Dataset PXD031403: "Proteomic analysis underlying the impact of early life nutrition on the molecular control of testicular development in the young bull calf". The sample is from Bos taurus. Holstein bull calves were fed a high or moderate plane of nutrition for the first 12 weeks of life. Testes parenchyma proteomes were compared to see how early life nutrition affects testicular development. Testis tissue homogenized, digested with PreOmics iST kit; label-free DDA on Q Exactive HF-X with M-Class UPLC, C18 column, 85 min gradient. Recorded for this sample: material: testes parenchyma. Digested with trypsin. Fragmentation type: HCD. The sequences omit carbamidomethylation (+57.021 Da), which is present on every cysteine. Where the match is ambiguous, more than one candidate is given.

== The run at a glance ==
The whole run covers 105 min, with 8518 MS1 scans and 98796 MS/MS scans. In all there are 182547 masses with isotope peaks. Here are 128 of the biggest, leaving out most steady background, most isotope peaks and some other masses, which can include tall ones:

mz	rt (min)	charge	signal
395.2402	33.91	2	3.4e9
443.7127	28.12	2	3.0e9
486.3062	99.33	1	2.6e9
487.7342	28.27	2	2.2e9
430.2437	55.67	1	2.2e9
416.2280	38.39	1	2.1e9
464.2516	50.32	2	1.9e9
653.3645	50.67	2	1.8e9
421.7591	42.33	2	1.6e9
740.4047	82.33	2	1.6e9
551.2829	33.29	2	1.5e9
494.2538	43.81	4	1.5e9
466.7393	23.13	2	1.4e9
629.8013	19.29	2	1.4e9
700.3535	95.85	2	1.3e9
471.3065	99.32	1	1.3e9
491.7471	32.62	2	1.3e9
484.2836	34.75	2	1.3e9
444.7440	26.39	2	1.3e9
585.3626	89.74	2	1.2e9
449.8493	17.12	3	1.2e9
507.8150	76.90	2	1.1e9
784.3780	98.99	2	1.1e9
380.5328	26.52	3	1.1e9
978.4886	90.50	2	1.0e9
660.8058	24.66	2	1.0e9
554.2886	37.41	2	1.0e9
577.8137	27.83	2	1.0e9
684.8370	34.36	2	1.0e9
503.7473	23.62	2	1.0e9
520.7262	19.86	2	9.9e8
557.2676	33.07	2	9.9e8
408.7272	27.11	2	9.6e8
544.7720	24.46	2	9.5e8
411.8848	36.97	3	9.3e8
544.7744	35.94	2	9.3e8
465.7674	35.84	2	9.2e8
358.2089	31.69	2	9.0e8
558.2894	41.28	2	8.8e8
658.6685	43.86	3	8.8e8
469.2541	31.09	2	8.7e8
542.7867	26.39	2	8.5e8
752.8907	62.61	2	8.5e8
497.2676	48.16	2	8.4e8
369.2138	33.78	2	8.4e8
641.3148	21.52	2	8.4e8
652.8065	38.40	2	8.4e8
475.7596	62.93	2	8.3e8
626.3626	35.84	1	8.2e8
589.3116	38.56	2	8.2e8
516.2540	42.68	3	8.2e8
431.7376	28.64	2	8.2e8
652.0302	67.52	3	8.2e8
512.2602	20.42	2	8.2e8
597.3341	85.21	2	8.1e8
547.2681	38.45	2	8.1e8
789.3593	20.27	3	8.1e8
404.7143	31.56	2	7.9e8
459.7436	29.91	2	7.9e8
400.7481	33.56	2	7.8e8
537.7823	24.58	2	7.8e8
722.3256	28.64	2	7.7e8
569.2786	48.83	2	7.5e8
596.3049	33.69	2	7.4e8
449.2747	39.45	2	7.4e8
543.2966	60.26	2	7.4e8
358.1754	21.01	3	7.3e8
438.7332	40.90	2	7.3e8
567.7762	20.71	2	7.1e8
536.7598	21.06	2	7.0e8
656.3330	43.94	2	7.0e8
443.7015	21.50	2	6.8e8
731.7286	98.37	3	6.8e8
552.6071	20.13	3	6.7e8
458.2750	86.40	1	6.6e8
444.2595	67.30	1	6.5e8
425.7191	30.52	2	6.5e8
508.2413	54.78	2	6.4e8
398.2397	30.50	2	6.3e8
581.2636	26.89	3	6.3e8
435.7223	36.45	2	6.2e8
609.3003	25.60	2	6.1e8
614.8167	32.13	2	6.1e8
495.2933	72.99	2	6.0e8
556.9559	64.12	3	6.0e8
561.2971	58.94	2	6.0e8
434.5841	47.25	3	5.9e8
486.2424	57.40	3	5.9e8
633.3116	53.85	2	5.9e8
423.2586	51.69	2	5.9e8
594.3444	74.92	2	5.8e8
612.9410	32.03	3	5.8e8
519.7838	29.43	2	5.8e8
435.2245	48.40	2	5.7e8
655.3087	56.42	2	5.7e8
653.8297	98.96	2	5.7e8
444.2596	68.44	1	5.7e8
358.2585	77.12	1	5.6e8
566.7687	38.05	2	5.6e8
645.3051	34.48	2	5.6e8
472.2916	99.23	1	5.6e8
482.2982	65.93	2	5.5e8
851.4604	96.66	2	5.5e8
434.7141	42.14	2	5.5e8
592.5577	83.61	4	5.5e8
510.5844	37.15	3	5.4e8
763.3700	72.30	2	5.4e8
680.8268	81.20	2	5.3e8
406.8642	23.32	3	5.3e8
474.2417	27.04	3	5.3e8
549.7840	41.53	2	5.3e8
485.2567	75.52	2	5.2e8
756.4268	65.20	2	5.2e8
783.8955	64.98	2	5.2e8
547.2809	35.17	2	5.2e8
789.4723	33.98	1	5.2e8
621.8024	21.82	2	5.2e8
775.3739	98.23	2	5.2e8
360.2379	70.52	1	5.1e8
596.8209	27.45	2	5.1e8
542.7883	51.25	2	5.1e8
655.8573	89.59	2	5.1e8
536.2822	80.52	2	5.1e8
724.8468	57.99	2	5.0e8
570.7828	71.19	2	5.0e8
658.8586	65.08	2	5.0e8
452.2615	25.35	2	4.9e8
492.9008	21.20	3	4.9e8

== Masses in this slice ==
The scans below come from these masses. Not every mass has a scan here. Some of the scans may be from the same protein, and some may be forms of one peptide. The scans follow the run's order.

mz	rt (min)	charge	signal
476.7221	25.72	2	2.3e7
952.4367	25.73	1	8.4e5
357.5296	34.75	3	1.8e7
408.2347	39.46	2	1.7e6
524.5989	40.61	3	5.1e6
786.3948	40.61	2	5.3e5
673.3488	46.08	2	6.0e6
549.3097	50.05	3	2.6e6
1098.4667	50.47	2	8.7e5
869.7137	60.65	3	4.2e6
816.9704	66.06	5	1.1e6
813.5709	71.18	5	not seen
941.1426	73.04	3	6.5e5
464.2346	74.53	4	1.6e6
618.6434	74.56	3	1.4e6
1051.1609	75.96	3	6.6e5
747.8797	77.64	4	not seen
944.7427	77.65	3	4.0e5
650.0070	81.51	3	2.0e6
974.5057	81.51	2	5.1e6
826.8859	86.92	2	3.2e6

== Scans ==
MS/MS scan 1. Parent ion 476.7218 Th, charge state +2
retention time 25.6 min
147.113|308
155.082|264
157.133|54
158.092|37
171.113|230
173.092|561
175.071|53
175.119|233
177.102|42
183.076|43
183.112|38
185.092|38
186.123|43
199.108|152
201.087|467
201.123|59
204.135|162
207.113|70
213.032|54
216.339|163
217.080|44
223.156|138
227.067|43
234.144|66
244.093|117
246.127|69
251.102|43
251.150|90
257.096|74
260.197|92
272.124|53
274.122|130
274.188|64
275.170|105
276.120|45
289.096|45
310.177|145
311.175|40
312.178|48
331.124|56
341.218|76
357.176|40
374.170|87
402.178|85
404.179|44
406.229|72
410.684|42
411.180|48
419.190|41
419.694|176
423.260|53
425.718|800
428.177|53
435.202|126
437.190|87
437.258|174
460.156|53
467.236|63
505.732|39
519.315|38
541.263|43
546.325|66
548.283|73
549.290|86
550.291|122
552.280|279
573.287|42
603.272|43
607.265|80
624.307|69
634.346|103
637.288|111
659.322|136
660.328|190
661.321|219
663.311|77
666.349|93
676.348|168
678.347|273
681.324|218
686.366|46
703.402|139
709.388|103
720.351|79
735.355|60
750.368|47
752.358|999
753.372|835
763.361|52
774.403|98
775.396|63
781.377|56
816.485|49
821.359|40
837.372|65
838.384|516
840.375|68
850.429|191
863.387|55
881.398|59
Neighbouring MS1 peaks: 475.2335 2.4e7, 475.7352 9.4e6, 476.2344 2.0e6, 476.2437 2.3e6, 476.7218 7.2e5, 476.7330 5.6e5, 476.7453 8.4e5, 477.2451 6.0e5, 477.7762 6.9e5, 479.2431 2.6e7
Proposed sequence: AEAEDYVR
Assignment confidence: 99%
Protein: Microtubule associated protein 1B (MAP1B, A0A3Q1MTY6)
Peak annotations: 158.092 = y1-17, 173.092 = a2, 175.119 = y1, 183.076 = b2-18, 201.087 = b2, 272.124 = b3, 274.188 = y2, 552.280 = y4, 663.311 = y5-18, 681.324 = y5, 752.358 = y6, 863.387 = y7-18, 881.398 = y7
Likely also present: LGM[Oxidation]DISATK (2+, m/z 476.24): 147.113 = y1, 171.113 = b2, 406.229 = y4, 519.315 = y5, 634.346 = y6, 781.377 = y7

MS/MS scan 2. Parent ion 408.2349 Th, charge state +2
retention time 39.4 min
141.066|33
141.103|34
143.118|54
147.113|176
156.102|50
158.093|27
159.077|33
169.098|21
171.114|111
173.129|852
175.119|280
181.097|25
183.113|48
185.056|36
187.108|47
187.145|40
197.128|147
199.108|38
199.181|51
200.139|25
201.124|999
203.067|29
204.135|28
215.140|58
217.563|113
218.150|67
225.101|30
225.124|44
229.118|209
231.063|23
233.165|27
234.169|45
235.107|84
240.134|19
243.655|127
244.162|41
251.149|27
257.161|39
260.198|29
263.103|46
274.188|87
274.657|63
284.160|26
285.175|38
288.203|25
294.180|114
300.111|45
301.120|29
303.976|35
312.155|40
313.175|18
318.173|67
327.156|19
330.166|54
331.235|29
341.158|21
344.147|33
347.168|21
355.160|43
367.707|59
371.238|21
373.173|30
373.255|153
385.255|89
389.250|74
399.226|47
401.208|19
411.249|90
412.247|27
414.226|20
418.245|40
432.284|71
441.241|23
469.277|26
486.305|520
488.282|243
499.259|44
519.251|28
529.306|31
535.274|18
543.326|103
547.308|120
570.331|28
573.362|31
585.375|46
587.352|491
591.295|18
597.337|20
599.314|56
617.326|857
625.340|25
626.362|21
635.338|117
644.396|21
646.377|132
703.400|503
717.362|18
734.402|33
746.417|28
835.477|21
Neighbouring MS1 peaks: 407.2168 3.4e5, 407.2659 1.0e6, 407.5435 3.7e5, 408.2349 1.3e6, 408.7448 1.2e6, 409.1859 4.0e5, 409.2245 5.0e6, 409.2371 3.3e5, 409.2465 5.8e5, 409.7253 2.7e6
Proposed sequence: DITPTLR
Assignment confidence: 95%
Protein: Haptoglobin (HP, Q2TBU0)
Peak annotations: 158.093 = y1-17, 175.119 = y1, 201.124 = a2, 229.118 = b2, 243.655 = y4^2, 285.175 = y5-18^2, 288.203 = y2, 294.180 = y5^2, 312.155 = b3-18, 330.166 = b3, 371.238 = y3-18, 389.250 = y3, 399.226 = p-18^2, 469.277 = y4-17, 486.305 = y4, 570.331 = y5-17, 587.352 = y5

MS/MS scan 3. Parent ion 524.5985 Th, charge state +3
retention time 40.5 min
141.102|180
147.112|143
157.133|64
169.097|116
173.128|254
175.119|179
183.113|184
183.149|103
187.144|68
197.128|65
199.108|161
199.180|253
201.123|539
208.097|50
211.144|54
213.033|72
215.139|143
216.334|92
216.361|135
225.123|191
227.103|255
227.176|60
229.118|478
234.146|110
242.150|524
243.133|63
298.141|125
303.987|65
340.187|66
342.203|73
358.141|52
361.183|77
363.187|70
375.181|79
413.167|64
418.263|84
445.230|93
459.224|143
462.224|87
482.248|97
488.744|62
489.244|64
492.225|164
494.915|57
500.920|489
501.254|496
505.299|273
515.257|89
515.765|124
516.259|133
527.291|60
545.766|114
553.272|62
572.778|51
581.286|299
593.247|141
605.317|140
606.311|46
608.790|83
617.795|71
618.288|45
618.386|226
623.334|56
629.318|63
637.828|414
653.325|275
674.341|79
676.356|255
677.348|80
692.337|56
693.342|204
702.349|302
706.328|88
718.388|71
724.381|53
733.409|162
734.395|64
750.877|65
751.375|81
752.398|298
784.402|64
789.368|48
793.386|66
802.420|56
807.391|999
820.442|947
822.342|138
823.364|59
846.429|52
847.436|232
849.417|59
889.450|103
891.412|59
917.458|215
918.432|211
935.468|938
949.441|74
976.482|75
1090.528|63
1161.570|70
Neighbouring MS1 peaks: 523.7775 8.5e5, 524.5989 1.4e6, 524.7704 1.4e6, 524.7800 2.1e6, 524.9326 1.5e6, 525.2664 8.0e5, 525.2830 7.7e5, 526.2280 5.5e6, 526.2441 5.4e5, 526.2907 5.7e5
Proposed sequence: APEIANSHVEYSVR
Assignment confidence: 99%
Protein: Haptoglobin (HP, Q2TBU0)
Peak annotations: 141.102 = a2, 169.097 = b2, 175.119 = y1, 298.141 = b3, 445.230 = y7^2, 488.744 = y8^2, 489.244 = y8^2+i, 500.920 = y13^3, 501.254 = y13^3+i, 545.766 = y9^2, 572.778 = y10-17^2, 581.286 = y10^2, 629.318 = y11-17^2, 637.828 = y11^2, 653.325 = y5, 693.342 = y12-18^2, 702.349 = y12^2, 750.877 = y13^2, 751.375 = y13^2+i, 752.398 = y6, 889.450 = y7, 976.482 = y8, 1090.528 = y9, 1161.570 = y10

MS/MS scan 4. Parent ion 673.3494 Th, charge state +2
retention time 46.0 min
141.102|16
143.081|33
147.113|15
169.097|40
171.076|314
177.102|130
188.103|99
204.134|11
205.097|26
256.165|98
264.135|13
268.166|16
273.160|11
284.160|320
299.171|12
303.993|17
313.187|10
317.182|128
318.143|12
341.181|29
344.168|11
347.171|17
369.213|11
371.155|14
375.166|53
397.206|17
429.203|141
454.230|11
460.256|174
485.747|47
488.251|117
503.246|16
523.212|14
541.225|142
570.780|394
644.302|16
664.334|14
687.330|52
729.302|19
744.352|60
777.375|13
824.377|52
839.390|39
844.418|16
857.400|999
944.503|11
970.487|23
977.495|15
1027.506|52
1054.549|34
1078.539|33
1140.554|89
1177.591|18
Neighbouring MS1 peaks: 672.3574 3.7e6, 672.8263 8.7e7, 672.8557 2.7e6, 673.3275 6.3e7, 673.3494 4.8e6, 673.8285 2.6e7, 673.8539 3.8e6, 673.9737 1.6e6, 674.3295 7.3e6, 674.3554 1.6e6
Proposed sequence: PAVTSLNGLSDGSK
Assignment confidence: 65%
Protein: Microtubule associated protein 1B (MAP1B, A0A3Q1MTY6), if the peptide is right
Peak annotations: 141.102 = a2, 147.113 = y1, 169.097 = b2, 268.166 = b3, 369.213 = b4, 777.375 = y8, 977.495 = y10, 1078.539 = y11

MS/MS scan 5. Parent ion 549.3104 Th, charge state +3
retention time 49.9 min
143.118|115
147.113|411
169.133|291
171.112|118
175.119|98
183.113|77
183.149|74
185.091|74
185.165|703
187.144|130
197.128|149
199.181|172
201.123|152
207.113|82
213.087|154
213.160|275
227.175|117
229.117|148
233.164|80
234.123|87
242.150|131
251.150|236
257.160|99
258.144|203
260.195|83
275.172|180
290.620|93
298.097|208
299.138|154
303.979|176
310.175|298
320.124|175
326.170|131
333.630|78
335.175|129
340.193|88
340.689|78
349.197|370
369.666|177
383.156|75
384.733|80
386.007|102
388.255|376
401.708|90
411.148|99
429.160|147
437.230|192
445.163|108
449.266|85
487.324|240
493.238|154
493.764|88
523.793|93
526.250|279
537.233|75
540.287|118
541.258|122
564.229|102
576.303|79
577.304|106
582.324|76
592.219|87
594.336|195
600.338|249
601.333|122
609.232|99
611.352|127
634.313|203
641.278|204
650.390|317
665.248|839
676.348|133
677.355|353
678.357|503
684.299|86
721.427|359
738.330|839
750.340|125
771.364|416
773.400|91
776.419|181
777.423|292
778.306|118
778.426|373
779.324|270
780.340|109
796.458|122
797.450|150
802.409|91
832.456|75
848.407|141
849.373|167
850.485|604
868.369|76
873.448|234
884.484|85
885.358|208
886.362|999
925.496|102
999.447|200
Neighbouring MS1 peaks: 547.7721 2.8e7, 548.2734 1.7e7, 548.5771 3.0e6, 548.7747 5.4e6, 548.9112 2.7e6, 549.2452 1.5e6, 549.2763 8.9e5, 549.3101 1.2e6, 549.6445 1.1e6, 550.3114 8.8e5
Proposed sequence: LKQTEPVEAYVIQK
Assignment confidence: 99%
Protein: Microtubule associated protein 1B (MAP1B, A0A3Q1MTY6)
Peak annotations: 147.113 = y1, 257.160 = y2-18, 258.144 = y2-17, 275.172 = y2, 340.193 = b6-18^2, 340.689 = b6-17^2, 349.197 = b6^2, 388.255 = y3, 487.324 = y4, 523.793 = y9^2, 582.324 = b5-18, 600.338 = b5, 650.390 = y5, 721.427 = y6, 796.458 = b7, 832.456 = y7-18, 925.496 = b8

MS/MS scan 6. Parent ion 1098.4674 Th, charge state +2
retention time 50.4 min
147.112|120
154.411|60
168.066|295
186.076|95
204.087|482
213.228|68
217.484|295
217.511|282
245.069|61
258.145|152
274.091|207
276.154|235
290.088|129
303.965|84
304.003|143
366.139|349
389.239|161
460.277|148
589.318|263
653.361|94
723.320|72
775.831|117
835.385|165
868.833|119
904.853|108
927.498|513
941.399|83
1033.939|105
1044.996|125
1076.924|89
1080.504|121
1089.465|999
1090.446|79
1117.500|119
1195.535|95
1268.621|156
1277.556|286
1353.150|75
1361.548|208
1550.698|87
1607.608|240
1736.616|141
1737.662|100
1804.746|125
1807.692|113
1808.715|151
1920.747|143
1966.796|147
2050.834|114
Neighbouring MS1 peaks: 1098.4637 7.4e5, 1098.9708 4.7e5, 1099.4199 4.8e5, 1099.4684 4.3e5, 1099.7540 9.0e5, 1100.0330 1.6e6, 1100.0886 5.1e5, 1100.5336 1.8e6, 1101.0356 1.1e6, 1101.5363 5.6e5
Proposed sequence: ESVASGDDRAEEDMDEALEK
Assignment confidence: 90%
Protein: Microtubule associated protein 1B (MAP1B, A0A3Q1MTY6)
Peak annotations: 147.112 = y1, 258.145 = y2-18, 276.154 = y2, 389.239 = y3, 460.277 = y4, 589.318 = y5, 775.831 = y13^2, 835.385 = y7, 868.833 = b16^2, 1033.939 = y19^2, 1089.465 = p-18^2, 1361.548 = b13, 1607.608 = b15, 1807.692 = b17, 1920.747 = b18

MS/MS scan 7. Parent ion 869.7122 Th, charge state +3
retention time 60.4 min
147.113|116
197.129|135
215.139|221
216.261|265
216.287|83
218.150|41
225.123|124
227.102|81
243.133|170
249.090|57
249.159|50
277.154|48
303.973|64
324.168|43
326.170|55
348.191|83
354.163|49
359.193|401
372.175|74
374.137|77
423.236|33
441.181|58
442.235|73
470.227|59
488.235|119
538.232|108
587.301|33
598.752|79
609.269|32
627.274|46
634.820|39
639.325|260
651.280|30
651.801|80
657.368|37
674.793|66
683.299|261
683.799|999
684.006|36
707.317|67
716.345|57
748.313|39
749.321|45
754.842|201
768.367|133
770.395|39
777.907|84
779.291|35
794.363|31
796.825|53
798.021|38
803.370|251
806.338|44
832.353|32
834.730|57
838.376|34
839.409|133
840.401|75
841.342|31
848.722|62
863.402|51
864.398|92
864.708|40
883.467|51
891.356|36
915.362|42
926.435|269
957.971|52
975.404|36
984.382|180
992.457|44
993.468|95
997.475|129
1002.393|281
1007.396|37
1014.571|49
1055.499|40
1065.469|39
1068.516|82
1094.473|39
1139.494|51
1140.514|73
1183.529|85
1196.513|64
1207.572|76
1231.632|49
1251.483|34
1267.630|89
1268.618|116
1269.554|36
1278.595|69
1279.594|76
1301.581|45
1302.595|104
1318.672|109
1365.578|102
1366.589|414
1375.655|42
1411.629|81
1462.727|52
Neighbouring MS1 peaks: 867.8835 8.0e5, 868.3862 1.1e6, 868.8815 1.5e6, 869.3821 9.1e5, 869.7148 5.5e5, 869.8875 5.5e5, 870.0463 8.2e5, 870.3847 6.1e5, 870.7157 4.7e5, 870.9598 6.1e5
Proposed sequence: DSTAACHTASPPPMDAASAEPYGFR
Assignment confidence: 90%
Protein: Microtubule associated protein 1B (MAP1B, A0A3Q1MTY6)
Peak annotations: 441.181 = internal-PPMD, 538.232 = internal-PPPMD, 598.752 = b12^2, 609.269 = internal-PPPMDA, 639.325 = y5, 754.842 = y14^2, 768.367 = y6, 794.363 = y15-18^2, 796.825 = b16-18^2, 803.370 = y15^2, 832.353 = b17-18^2, 838.376 = y16-17^2, 839.409 = y7, 841.342 = b17^2, 915.362 = b9, 926.435 = y8, 984.382 = b10-18, 992.457 = y19-18^2, 997.475 = y9, 1002.393 = b10, 1068.516 = y10, 1183.529 = y11, 1196.513 = b12, 1411.629 = y13

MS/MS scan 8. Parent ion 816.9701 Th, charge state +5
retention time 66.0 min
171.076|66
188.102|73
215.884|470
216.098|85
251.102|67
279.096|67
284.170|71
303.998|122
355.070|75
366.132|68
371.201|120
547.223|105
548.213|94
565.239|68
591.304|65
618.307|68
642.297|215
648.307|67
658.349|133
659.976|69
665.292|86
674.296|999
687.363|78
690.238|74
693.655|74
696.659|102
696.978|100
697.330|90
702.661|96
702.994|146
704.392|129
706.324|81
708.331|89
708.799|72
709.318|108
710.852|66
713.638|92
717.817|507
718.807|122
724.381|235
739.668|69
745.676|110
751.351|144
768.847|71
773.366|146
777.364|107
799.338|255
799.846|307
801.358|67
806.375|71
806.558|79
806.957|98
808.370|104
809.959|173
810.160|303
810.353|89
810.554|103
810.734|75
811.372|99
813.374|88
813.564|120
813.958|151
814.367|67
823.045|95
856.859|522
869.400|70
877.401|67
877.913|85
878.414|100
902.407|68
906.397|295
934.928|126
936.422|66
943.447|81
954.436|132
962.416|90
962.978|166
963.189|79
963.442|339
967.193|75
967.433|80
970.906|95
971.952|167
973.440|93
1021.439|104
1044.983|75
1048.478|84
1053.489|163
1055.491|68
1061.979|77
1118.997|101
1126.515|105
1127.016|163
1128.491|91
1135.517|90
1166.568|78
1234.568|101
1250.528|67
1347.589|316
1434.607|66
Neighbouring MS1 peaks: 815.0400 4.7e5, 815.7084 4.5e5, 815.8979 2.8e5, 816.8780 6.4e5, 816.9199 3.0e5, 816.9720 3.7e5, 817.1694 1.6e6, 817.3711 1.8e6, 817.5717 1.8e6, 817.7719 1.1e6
Proposed sequence: QSPDHPTVGAGMLHITENGPTEVDYSPSDM[Oxidation]QDSSLSHK
Assignment confidence: 90%
Protein: Microtubule associated protein 1B (MAP1B, A0A3Q1MTY6)
Peak annotations: 188.102 = a2, 216.098 = b2, 251.102 = internal-YS, 279.096 = internal-DY, 284.170 = y2, 366.132 = internal-DYS, 371.201 = y3, 547.223 = b5-18, 548.213 = b5-17, 565.239 = b5, 642.297 = y12-64^2, 648.307 = b19^3, 658.349 = y6, 665.292 = y12-18^2, 674.296 = y12^2, 690.238 = internal-PSDM[Oxidation]QD, 706.324 = b14-17^2, 708.799 = y13-18^2, 713.638 = y19^3, 717.817 = y13^2, 773.366 = y7, 799.338 = y14^2, 799.846 = y14^2+i, 813.374 = p-18^5, 813.564 = p-17^5, 856.859 = y15^2, 877.913 = b17-17^2, 878.414 = b17-17^2+i, 902.407 = b9-17, 906.397 = y16^2, 934.928 = b18-17^2, 943.447 = b18^2, 962.416 = y17-17^2, 963.442 = b19-17^2, 970.906 = y17^2, 971.952 = b19^2, 973.440 = b28^3, 1021.439 = y18^2, 1048.478 = y9, 1126.515 = b22-18^2, 1127.016 = b22-17^2, 1135.517 = b22^2, 1250.528 = y11, 1347.589 = y12, 1434.607 = y13

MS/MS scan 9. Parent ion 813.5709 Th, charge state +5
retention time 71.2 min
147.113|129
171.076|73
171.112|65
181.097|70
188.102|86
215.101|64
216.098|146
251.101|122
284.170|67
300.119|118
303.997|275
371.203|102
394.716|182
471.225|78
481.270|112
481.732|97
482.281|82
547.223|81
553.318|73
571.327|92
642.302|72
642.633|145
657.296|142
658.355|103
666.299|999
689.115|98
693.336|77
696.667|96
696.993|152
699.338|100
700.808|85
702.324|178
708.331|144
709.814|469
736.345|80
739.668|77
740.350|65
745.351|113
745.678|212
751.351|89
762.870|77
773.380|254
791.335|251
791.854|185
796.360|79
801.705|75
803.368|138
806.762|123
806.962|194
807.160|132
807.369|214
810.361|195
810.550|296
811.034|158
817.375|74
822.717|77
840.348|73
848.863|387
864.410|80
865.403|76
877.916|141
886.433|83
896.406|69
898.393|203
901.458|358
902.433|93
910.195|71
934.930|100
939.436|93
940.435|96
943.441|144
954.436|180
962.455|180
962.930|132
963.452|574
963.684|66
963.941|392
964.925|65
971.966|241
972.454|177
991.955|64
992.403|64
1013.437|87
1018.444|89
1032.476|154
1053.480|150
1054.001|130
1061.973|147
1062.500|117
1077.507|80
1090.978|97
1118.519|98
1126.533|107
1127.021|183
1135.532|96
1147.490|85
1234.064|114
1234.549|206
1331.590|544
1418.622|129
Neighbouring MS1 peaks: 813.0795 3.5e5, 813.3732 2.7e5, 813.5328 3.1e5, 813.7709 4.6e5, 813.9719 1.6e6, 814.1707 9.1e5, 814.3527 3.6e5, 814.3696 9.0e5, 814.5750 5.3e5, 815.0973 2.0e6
Compared with scan 8, this peptide measures about 17.00 Da lighter. Recurring here: scan 8's y2, y3, y6 and y7.
Proposed sequence: [Gln->pyro-Glu]-QSPDHPTVGAGM[Oxidation]LHITENGPTEVDYSPSDMQDSSLSHK
Assignment confidence: 90%
Protein: Microtubule associated protein 1B (MAP1B, A0A3Q1MTY6)
Peak annotations: 147.113 = y1, 171.076 = a2, 284.170 = y2, 300.119 = internal-SPD, 371.203 = y3, 553.318 = y5-18, 571.327 = y5, 657.296 = y12-18^2, 658.355 = y6, 666.299 = y12^2, 700.808 = y13-18^2, 709.814 = y13^2, 773.380 = y7, 791.335 = y14^2, 840.348 = y15-17^2, 848.863 = y15^2, 898.393 = y16^2, 962.930 = y17^2, 1013.437 = y18^2, 1032.476 = y9, 1061.973 = y19^2, 1147.490 = y10, 1234.549 = y11, 1331.590 = y12, 1418.622 = y13

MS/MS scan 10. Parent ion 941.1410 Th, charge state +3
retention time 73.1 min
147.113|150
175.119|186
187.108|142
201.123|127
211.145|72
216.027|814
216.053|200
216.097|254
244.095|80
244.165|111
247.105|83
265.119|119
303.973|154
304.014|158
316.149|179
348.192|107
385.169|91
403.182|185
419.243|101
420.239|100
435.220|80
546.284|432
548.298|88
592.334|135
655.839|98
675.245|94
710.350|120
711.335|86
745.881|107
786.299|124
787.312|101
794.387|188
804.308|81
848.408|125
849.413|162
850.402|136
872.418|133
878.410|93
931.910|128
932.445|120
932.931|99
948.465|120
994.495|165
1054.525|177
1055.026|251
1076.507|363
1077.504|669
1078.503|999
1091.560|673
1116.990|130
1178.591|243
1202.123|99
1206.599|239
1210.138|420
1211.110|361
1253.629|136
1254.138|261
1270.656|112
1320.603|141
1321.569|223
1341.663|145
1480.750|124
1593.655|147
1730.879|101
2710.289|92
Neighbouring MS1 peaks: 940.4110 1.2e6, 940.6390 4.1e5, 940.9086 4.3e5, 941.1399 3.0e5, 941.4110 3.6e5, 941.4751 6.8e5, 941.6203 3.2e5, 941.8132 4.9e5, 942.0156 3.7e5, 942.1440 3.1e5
Proposed sequence: SDISPLTPRESSPLYSPSLSDSTSAVK
Assignment confidence: 90%
Protein: Microtubule associated protein 1B (MAP1B, A0A3Q1MTY6)
Peak annotations: 147.113 = y1, 316.149 = b3, 385.169 = b4-18, 403.182 = b4, 546.284 = y11^2, 592.334 = y6, 794.387 = y8, 994.495 = y10, 1054.525 = y20^2, 1055.026 = y20^2+i, 1091.560 = y11, 1178.591 = y12, 1210.138 = y23^2, 1253.629 = y24^2, 1254.138 = y24^2+i, 1341.663 = y13, 1480.750 = b14, 1730.879 = b16

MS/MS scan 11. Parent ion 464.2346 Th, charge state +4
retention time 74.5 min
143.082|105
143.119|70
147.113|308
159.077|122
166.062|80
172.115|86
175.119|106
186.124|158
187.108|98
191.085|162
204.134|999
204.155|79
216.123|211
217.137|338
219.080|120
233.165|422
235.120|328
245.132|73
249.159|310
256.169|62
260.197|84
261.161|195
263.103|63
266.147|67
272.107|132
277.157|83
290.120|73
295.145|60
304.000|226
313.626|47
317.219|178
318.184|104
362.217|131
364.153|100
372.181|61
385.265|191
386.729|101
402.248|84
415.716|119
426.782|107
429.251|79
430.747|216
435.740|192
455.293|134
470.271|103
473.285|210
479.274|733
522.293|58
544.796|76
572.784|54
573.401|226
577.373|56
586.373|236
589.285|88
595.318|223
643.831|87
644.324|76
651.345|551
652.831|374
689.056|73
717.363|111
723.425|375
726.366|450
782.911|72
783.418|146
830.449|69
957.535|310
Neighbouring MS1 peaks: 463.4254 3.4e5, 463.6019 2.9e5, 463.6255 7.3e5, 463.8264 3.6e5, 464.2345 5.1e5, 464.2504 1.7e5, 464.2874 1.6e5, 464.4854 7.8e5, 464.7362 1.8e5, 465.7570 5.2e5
Proposed sequence: ASMLFDTMPHHLALNR
Assignment confidence: 99%
Protein: Microtubule associated protein 1B (MAP1B, A0A3Q1MTY6)
Peak annotations: 159.077 = b2, 175.119 = y1, 272.107 = b3-18, 290.120 = b3, 362.217 = y6^2, 364.153 = internal-FDT, 372.181 = internal-PHH, 402.248 = y3, 430.747 = y7^2, 473.285 = y4, 479.274 = y8^2, 544.796 = y9^2, 586.373 = y5, 595.318 = y10^2, 643.831 = y11-18^2, 644.324 = y11-17^2, 652.831 = y11^2, 717.363 = y12-18^2, 723.425 = y6, 726.366 = y12^2, 782.911 = y13^2, 957.535 = y8

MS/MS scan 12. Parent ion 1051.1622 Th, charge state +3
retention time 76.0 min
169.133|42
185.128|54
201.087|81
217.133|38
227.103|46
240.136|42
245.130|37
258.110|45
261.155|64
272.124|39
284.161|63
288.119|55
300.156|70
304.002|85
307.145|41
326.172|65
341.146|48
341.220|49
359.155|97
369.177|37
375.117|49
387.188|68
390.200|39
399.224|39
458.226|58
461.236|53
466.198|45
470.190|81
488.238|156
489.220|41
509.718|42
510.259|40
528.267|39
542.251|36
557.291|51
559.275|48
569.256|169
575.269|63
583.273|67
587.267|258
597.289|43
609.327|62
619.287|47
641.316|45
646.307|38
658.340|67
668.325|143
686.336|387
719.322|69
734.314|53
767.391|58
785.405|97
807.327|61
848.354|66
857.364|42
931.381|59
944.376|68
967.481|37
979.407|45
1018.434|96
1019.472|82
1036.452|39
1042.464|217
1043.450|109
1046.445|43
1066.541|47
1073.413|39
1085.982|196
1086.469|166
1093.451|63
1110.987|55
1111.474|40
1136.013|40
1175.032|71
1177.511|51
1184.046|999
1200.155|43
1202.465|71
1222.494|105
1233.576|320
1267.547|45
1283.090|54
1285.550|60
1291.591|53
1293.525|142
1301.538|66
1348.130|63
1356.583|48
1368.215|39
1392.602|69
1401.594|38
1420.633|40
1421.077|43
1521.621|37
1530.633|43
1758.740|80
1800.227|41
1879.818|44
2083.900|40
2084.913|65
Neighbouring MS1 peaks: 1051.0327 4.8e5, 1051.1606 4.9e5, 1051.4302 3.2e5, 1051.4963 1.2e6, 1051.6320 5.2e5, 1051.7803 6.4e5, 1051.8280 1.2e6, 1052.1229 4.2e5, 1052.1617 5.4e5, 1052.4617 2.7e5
Proposed sequence: unidentified

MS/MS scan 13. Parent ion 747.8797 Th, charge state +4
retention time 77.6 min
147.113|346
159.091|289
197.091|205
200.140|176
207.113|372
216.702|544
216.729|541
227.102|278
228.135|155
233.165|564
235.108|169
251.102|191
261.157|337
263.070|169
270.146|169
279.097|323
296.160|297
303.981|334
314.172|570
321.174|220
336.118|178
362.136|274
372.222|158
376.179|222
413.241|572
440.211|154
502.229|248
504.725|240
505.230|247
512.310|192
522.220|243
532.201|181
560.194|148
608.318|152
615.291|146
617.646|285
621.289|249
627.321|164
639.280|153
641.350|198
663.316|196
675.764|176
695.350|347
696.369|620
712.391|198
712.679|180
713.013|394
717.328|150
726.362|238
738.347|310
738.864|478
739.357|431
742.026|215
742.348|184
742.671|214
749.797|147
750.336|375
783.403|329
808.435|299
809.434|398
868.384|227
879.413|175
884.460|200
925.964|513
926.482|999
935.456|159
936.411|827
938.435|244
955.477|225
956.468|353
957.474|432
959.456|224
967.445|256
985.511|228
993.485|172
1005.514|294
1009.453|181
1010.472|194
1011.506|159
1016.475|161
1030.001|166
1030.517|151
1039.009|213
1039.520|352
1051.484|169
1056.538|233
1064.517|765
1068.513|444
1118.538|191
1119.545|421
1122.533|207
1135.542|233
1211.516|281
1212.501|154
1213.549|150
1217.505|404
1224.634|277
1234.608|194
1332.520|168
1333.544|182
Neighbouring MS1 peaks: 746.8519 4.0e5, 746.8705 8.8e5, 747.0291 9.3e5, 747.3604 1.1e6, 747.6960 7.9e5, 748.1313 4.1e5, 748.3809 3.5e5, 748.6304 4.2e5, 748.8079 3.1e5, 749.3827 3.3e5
Proposed sequence: [Acetyl]-ATVVVEAAEPEPSGSIANPAATTSPSLSHR
Assignment confidence: 90%
Protein: Microtubule associated protein 1B (MAP1B, A0A3Q1MTY6)
Peak annotations: 197.091 = b2-18, 296.160 = b3-18, 314.172 = b3, 413.241 = b4, 512.310 = b5, 617.646 = y19^3, 641.350 = b6, 696.369 = y6, 712.391 = b7, 783.403 = y7, 884.460 = y8, 925.964 = y19^2, 985.511 = y9, 1030.001 = y21-18^2, 1030.517 = y21-17^2, 1039.009 = y21^2, 1039.520 = y10-17, 1056.538 = y10, 1224.634 = y12
Likely also present: NQDHSALQNLYM[Oxidation]LSSTVSSK (3+, m/z 747.03): 147.113 = y1, 321.174 = y3, 808.435 = y8, 955.477 = y9, 1118.538 = y10

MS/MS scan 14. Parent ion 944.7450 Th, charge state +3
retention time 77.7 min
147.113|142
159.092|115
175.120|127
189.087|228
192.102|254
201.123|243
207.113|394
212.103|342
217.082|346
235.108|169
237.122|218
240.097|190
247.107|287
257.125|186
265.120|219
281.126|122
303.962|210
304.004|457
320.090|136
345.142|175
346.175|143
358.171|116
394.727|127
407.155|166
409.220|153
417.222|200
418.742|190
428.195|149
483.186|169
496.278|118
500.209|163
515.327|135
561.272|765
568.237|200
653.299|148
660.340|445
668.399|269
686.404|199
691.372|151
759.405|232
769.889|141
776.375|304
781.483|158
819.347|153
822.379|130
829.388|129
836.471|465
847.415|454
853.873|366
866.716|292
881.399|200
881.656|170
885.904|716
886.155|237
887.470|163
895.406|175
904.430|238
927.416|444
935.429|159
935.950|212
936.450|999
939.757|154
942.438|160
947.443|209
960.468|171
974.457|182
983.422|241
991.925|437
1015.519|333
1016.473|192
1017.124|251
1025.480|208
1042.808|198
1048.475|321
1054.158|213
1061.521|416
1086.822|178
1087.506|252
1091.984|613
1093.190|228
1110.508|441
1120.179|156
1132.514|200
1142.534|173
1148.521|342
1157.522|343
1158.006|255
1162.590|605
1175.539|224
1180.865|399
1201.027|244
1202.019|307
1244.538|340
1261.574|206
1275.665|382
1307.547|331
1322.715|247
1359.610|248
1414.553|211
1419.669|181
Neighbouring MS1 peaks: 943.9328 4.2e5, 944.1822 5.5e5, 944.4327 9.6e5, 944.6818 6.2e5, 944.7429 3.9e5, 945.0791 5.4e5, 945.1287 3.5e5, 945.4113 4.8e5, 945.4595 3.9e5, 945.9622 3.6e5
Proposed sequence: SEQSSMSIEFGQESPEHSLAM[Oxidation]DFSR
Assignment confidence: 99%
Protein: Microtubule associated protein 1B (MAP1B, A0A3Q1MTY6)
Peak annotations: 175.120 = y1, 189.087 = a2, 217.082 = b2, 345.142 = b3, 409.220 = y3, 653.299 = y11^2, 853.873 = y15^2, 895.406 = y16-64^2, 927.416 = y16^2, 942.438 = y8, 983.422 = y17-17^2, 991.925 = y17^2, 1016.473 = y18-64^2, 1048.475 = y18^2, 1091.984 = y19^2, 1148.521 = y20-18^2, 1157.522 = y20^2, 1201.027 = y21^2, 1244.538 = y22^2

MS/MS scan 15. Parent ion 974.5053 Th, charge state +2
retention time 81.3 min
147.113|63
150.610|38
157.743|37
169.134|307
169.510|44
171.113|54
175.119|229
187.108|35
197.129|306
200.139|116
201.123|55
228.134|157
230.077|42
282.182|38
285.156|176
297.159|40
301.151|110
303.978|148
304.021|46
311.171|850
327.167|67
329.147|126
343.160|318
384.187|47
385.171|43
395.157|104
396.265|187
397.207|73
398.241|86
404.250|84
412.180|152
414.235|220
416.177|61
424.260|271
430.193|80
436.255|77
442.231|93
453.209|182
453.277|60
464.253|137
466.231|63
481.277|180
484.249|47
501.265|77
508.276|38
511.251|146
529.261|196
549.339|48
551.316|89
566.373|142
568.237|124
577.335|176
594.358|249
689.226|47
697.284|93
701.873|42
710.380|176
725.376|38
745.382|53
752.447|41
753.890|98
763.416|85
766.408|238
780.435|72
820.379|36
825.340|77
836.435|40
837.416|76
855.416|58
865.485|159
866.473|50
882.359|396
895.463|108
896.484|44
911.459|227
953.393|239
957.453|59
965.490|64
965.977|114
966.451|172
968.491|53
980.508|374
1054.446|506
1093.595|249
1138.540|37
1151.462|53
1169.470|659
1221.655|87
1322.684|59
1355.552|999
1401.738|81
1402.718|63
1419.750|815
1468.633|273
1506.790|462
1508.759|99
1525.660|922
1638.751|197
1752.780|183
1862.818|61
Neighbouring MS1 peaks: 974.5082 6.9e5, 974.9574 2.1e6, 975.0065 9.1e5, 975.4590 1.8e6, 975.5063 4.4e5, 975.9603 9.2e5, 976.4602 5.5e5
Proposed sequence: LGGDVSPTQIDVSQFGSLK
Assignment confidence: 99%
Protein: Microtubule associated protein 1B (MAP1B, A0A3Q1MTY6)
Peak annotations: 147.113 = y1, 171.113 = b2, 200.139 = a3, 228.134 = b3, 230.077 = internal-GGD, 327.167 = internal-PTQ, 329.147 = internal-GGDV, 343.160 = b4, 404.250 = y4, 414.235 = a5, 430.193 = internal-DVSQ, 442.231 = b5, 501.265 = a6, 511.251 = b6-18, 529.261 = b6, 551.316 = y5, 701.873 = y13-17^2, 710.380 = y13^2, 745.382 = y14-17^2, 753.890 = y14^2, 766.408 = y7, 837.416 = b9-18, 855.416 = b9, 865.485 = y8, 965.490 = p-18^2, 965.977 = p-17^2, 968.491 = b10, 980.508 = y9, 1093.595 = y10, 1221.655 = y11, 1322.684 = y12, 1401.738 = y13-18, 1402.718 = y13-17, 1419.750 = y13, 1506.790 = y14

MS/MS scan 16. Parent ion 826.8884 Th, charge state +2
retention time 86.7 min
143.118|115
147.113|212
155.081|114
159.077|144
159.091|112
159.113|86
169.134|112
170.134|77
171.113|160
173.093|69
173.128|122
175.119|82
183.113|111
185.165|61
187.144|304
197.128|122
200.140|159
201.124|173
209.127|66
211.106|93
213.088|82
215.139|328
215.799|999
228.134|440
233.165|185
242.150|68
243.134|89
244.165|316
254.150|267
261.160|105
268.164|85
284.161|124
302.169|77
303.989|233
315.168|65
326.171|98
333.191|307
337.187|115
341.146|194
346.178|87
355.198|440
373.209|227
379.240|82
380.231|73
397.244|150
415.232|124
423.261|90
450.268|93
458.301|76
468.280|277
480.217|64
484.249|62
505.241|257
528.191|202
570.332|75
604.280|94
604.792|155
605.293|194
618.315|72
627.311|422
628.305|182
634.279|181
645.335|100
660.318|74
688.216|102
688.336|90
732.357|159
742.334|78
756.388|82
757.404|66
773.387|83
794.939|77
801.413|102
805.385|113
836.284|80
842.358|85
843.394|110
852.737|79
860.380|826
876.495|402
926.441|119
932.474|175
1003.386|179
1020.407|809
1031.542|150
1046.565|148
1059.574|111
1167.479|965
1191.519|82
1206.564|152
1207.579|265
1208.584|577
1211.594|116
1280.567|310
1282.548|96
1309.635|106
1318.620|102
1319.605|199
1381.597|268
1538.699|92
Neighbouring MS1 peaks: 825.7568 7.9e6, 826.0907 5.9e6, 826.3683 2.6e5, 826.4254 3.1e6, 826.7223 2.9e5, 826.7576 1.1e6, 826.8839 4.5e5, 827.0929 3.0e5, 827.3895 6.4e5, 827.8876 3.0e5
Proposed sequence: ASLTLFCPEEGDWK
Assignment confidence: 99%
Protein: Microtubule associated protein 1B (MAP1B, A0A3Q1MTY6)
Peak annotations: 147.113 = y1, 159.077 = b2, 159.091 = immonium W, 244.165 = a3, 254.150 = b3-18, 284.161 = internal-SLT-18, 302.169 = internal-SLT, 333.191 = y2, 355.198 = b4-18, 373.209 = b4, 468.280 = b5-18, 505.241 = y4, 528.191 = internal-PEEGD, 634.279 = y5, 860.380 = y7, 1003.386 = y8-17, 1020.407 = y8, 1167.479 = y9, 1280.567 = y10, 1381.597 = y11

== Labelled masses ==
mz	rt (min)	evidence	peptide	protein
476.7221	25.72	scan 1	AEAEDYVR	MAP1B
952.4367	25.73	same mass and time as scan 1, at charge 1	AEAEDYVR	MAP1B
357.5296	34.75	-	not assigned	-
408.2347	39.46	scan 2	DITPTLR	HP
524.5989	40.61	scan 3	APEIANSHVEYSVR	HP
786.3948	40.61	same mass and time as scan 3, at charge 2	APEIANSHVEYSVR	HP
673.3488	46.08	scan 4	PAVTSLNGLSDGSK (uncertain)	MAP1B, if the peptide is right
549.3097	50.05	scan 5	LKQTEPVEAYVIQK	MAP1B
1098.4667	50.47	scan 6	ESVASGDDRAEEDMDEALEK	MAP1B
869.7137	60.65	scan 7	DSTAACHTASPPPMDAASAEPYGFR	MAP1B
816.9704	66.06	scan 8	QSPDHPTVGAGMLHITENGPTEVDYSPSDM[Oxidation]QDSSLSHK	MAP1B
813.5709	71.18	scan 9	[Gln->pyro-Glu]-QSPDHPTVGAGM[Oxidation]LHITENGPTEVDYSPSDMQDSSLSHK	MAP1B
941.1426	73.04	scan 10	SDISPLTPRESSPLYSPSLSDSTSAVK	MAP1B
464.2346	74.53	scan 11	ASMLFDTMPHHLALNR	MAP1B
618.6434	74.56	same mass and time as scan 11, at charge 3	ASMLFDTMPHHLALNR	MAP1B
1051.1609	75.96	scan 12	not assigned	-
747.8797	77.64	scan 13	[Acetyl]-ATVVVEAAEPEPSGSIANPAATTSPSLSHR	MAP1B
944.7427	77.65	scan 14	SEQSSMSIEFGQESPEHSLAM[Oxidation]DFSR	MAP1B
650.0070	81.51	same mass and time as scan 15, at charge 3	LGGDVSPTQIDVSQFGSLK	MAP1B
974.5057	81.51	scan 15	LGGDVSPTQIDVSQFGSLK	MAP1B
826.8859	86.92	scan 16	ASLTLFCPEEGDWK	MAP1B

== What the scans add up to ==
- Scans 1, 5, 6, 7, 8, 9, 10, 11, 13, 14, 15 and 16: 11 peptides of Microtubule associated protein 1B (MAP1B, A0A3Q1MTY6). These scans cover residues 2-31, 184-197, 864-877, 988-1007, 1036-1043, 1491-1509, 1635-1697 and 1777-1844 of its 2463 residues. Scan 4 may belong here too.
- Scans 2 and 3: 2 peptides of Haptoglobin (HP, Q2TBU0). These scans cover residues 33-46 and 211-217 of its 401 residues.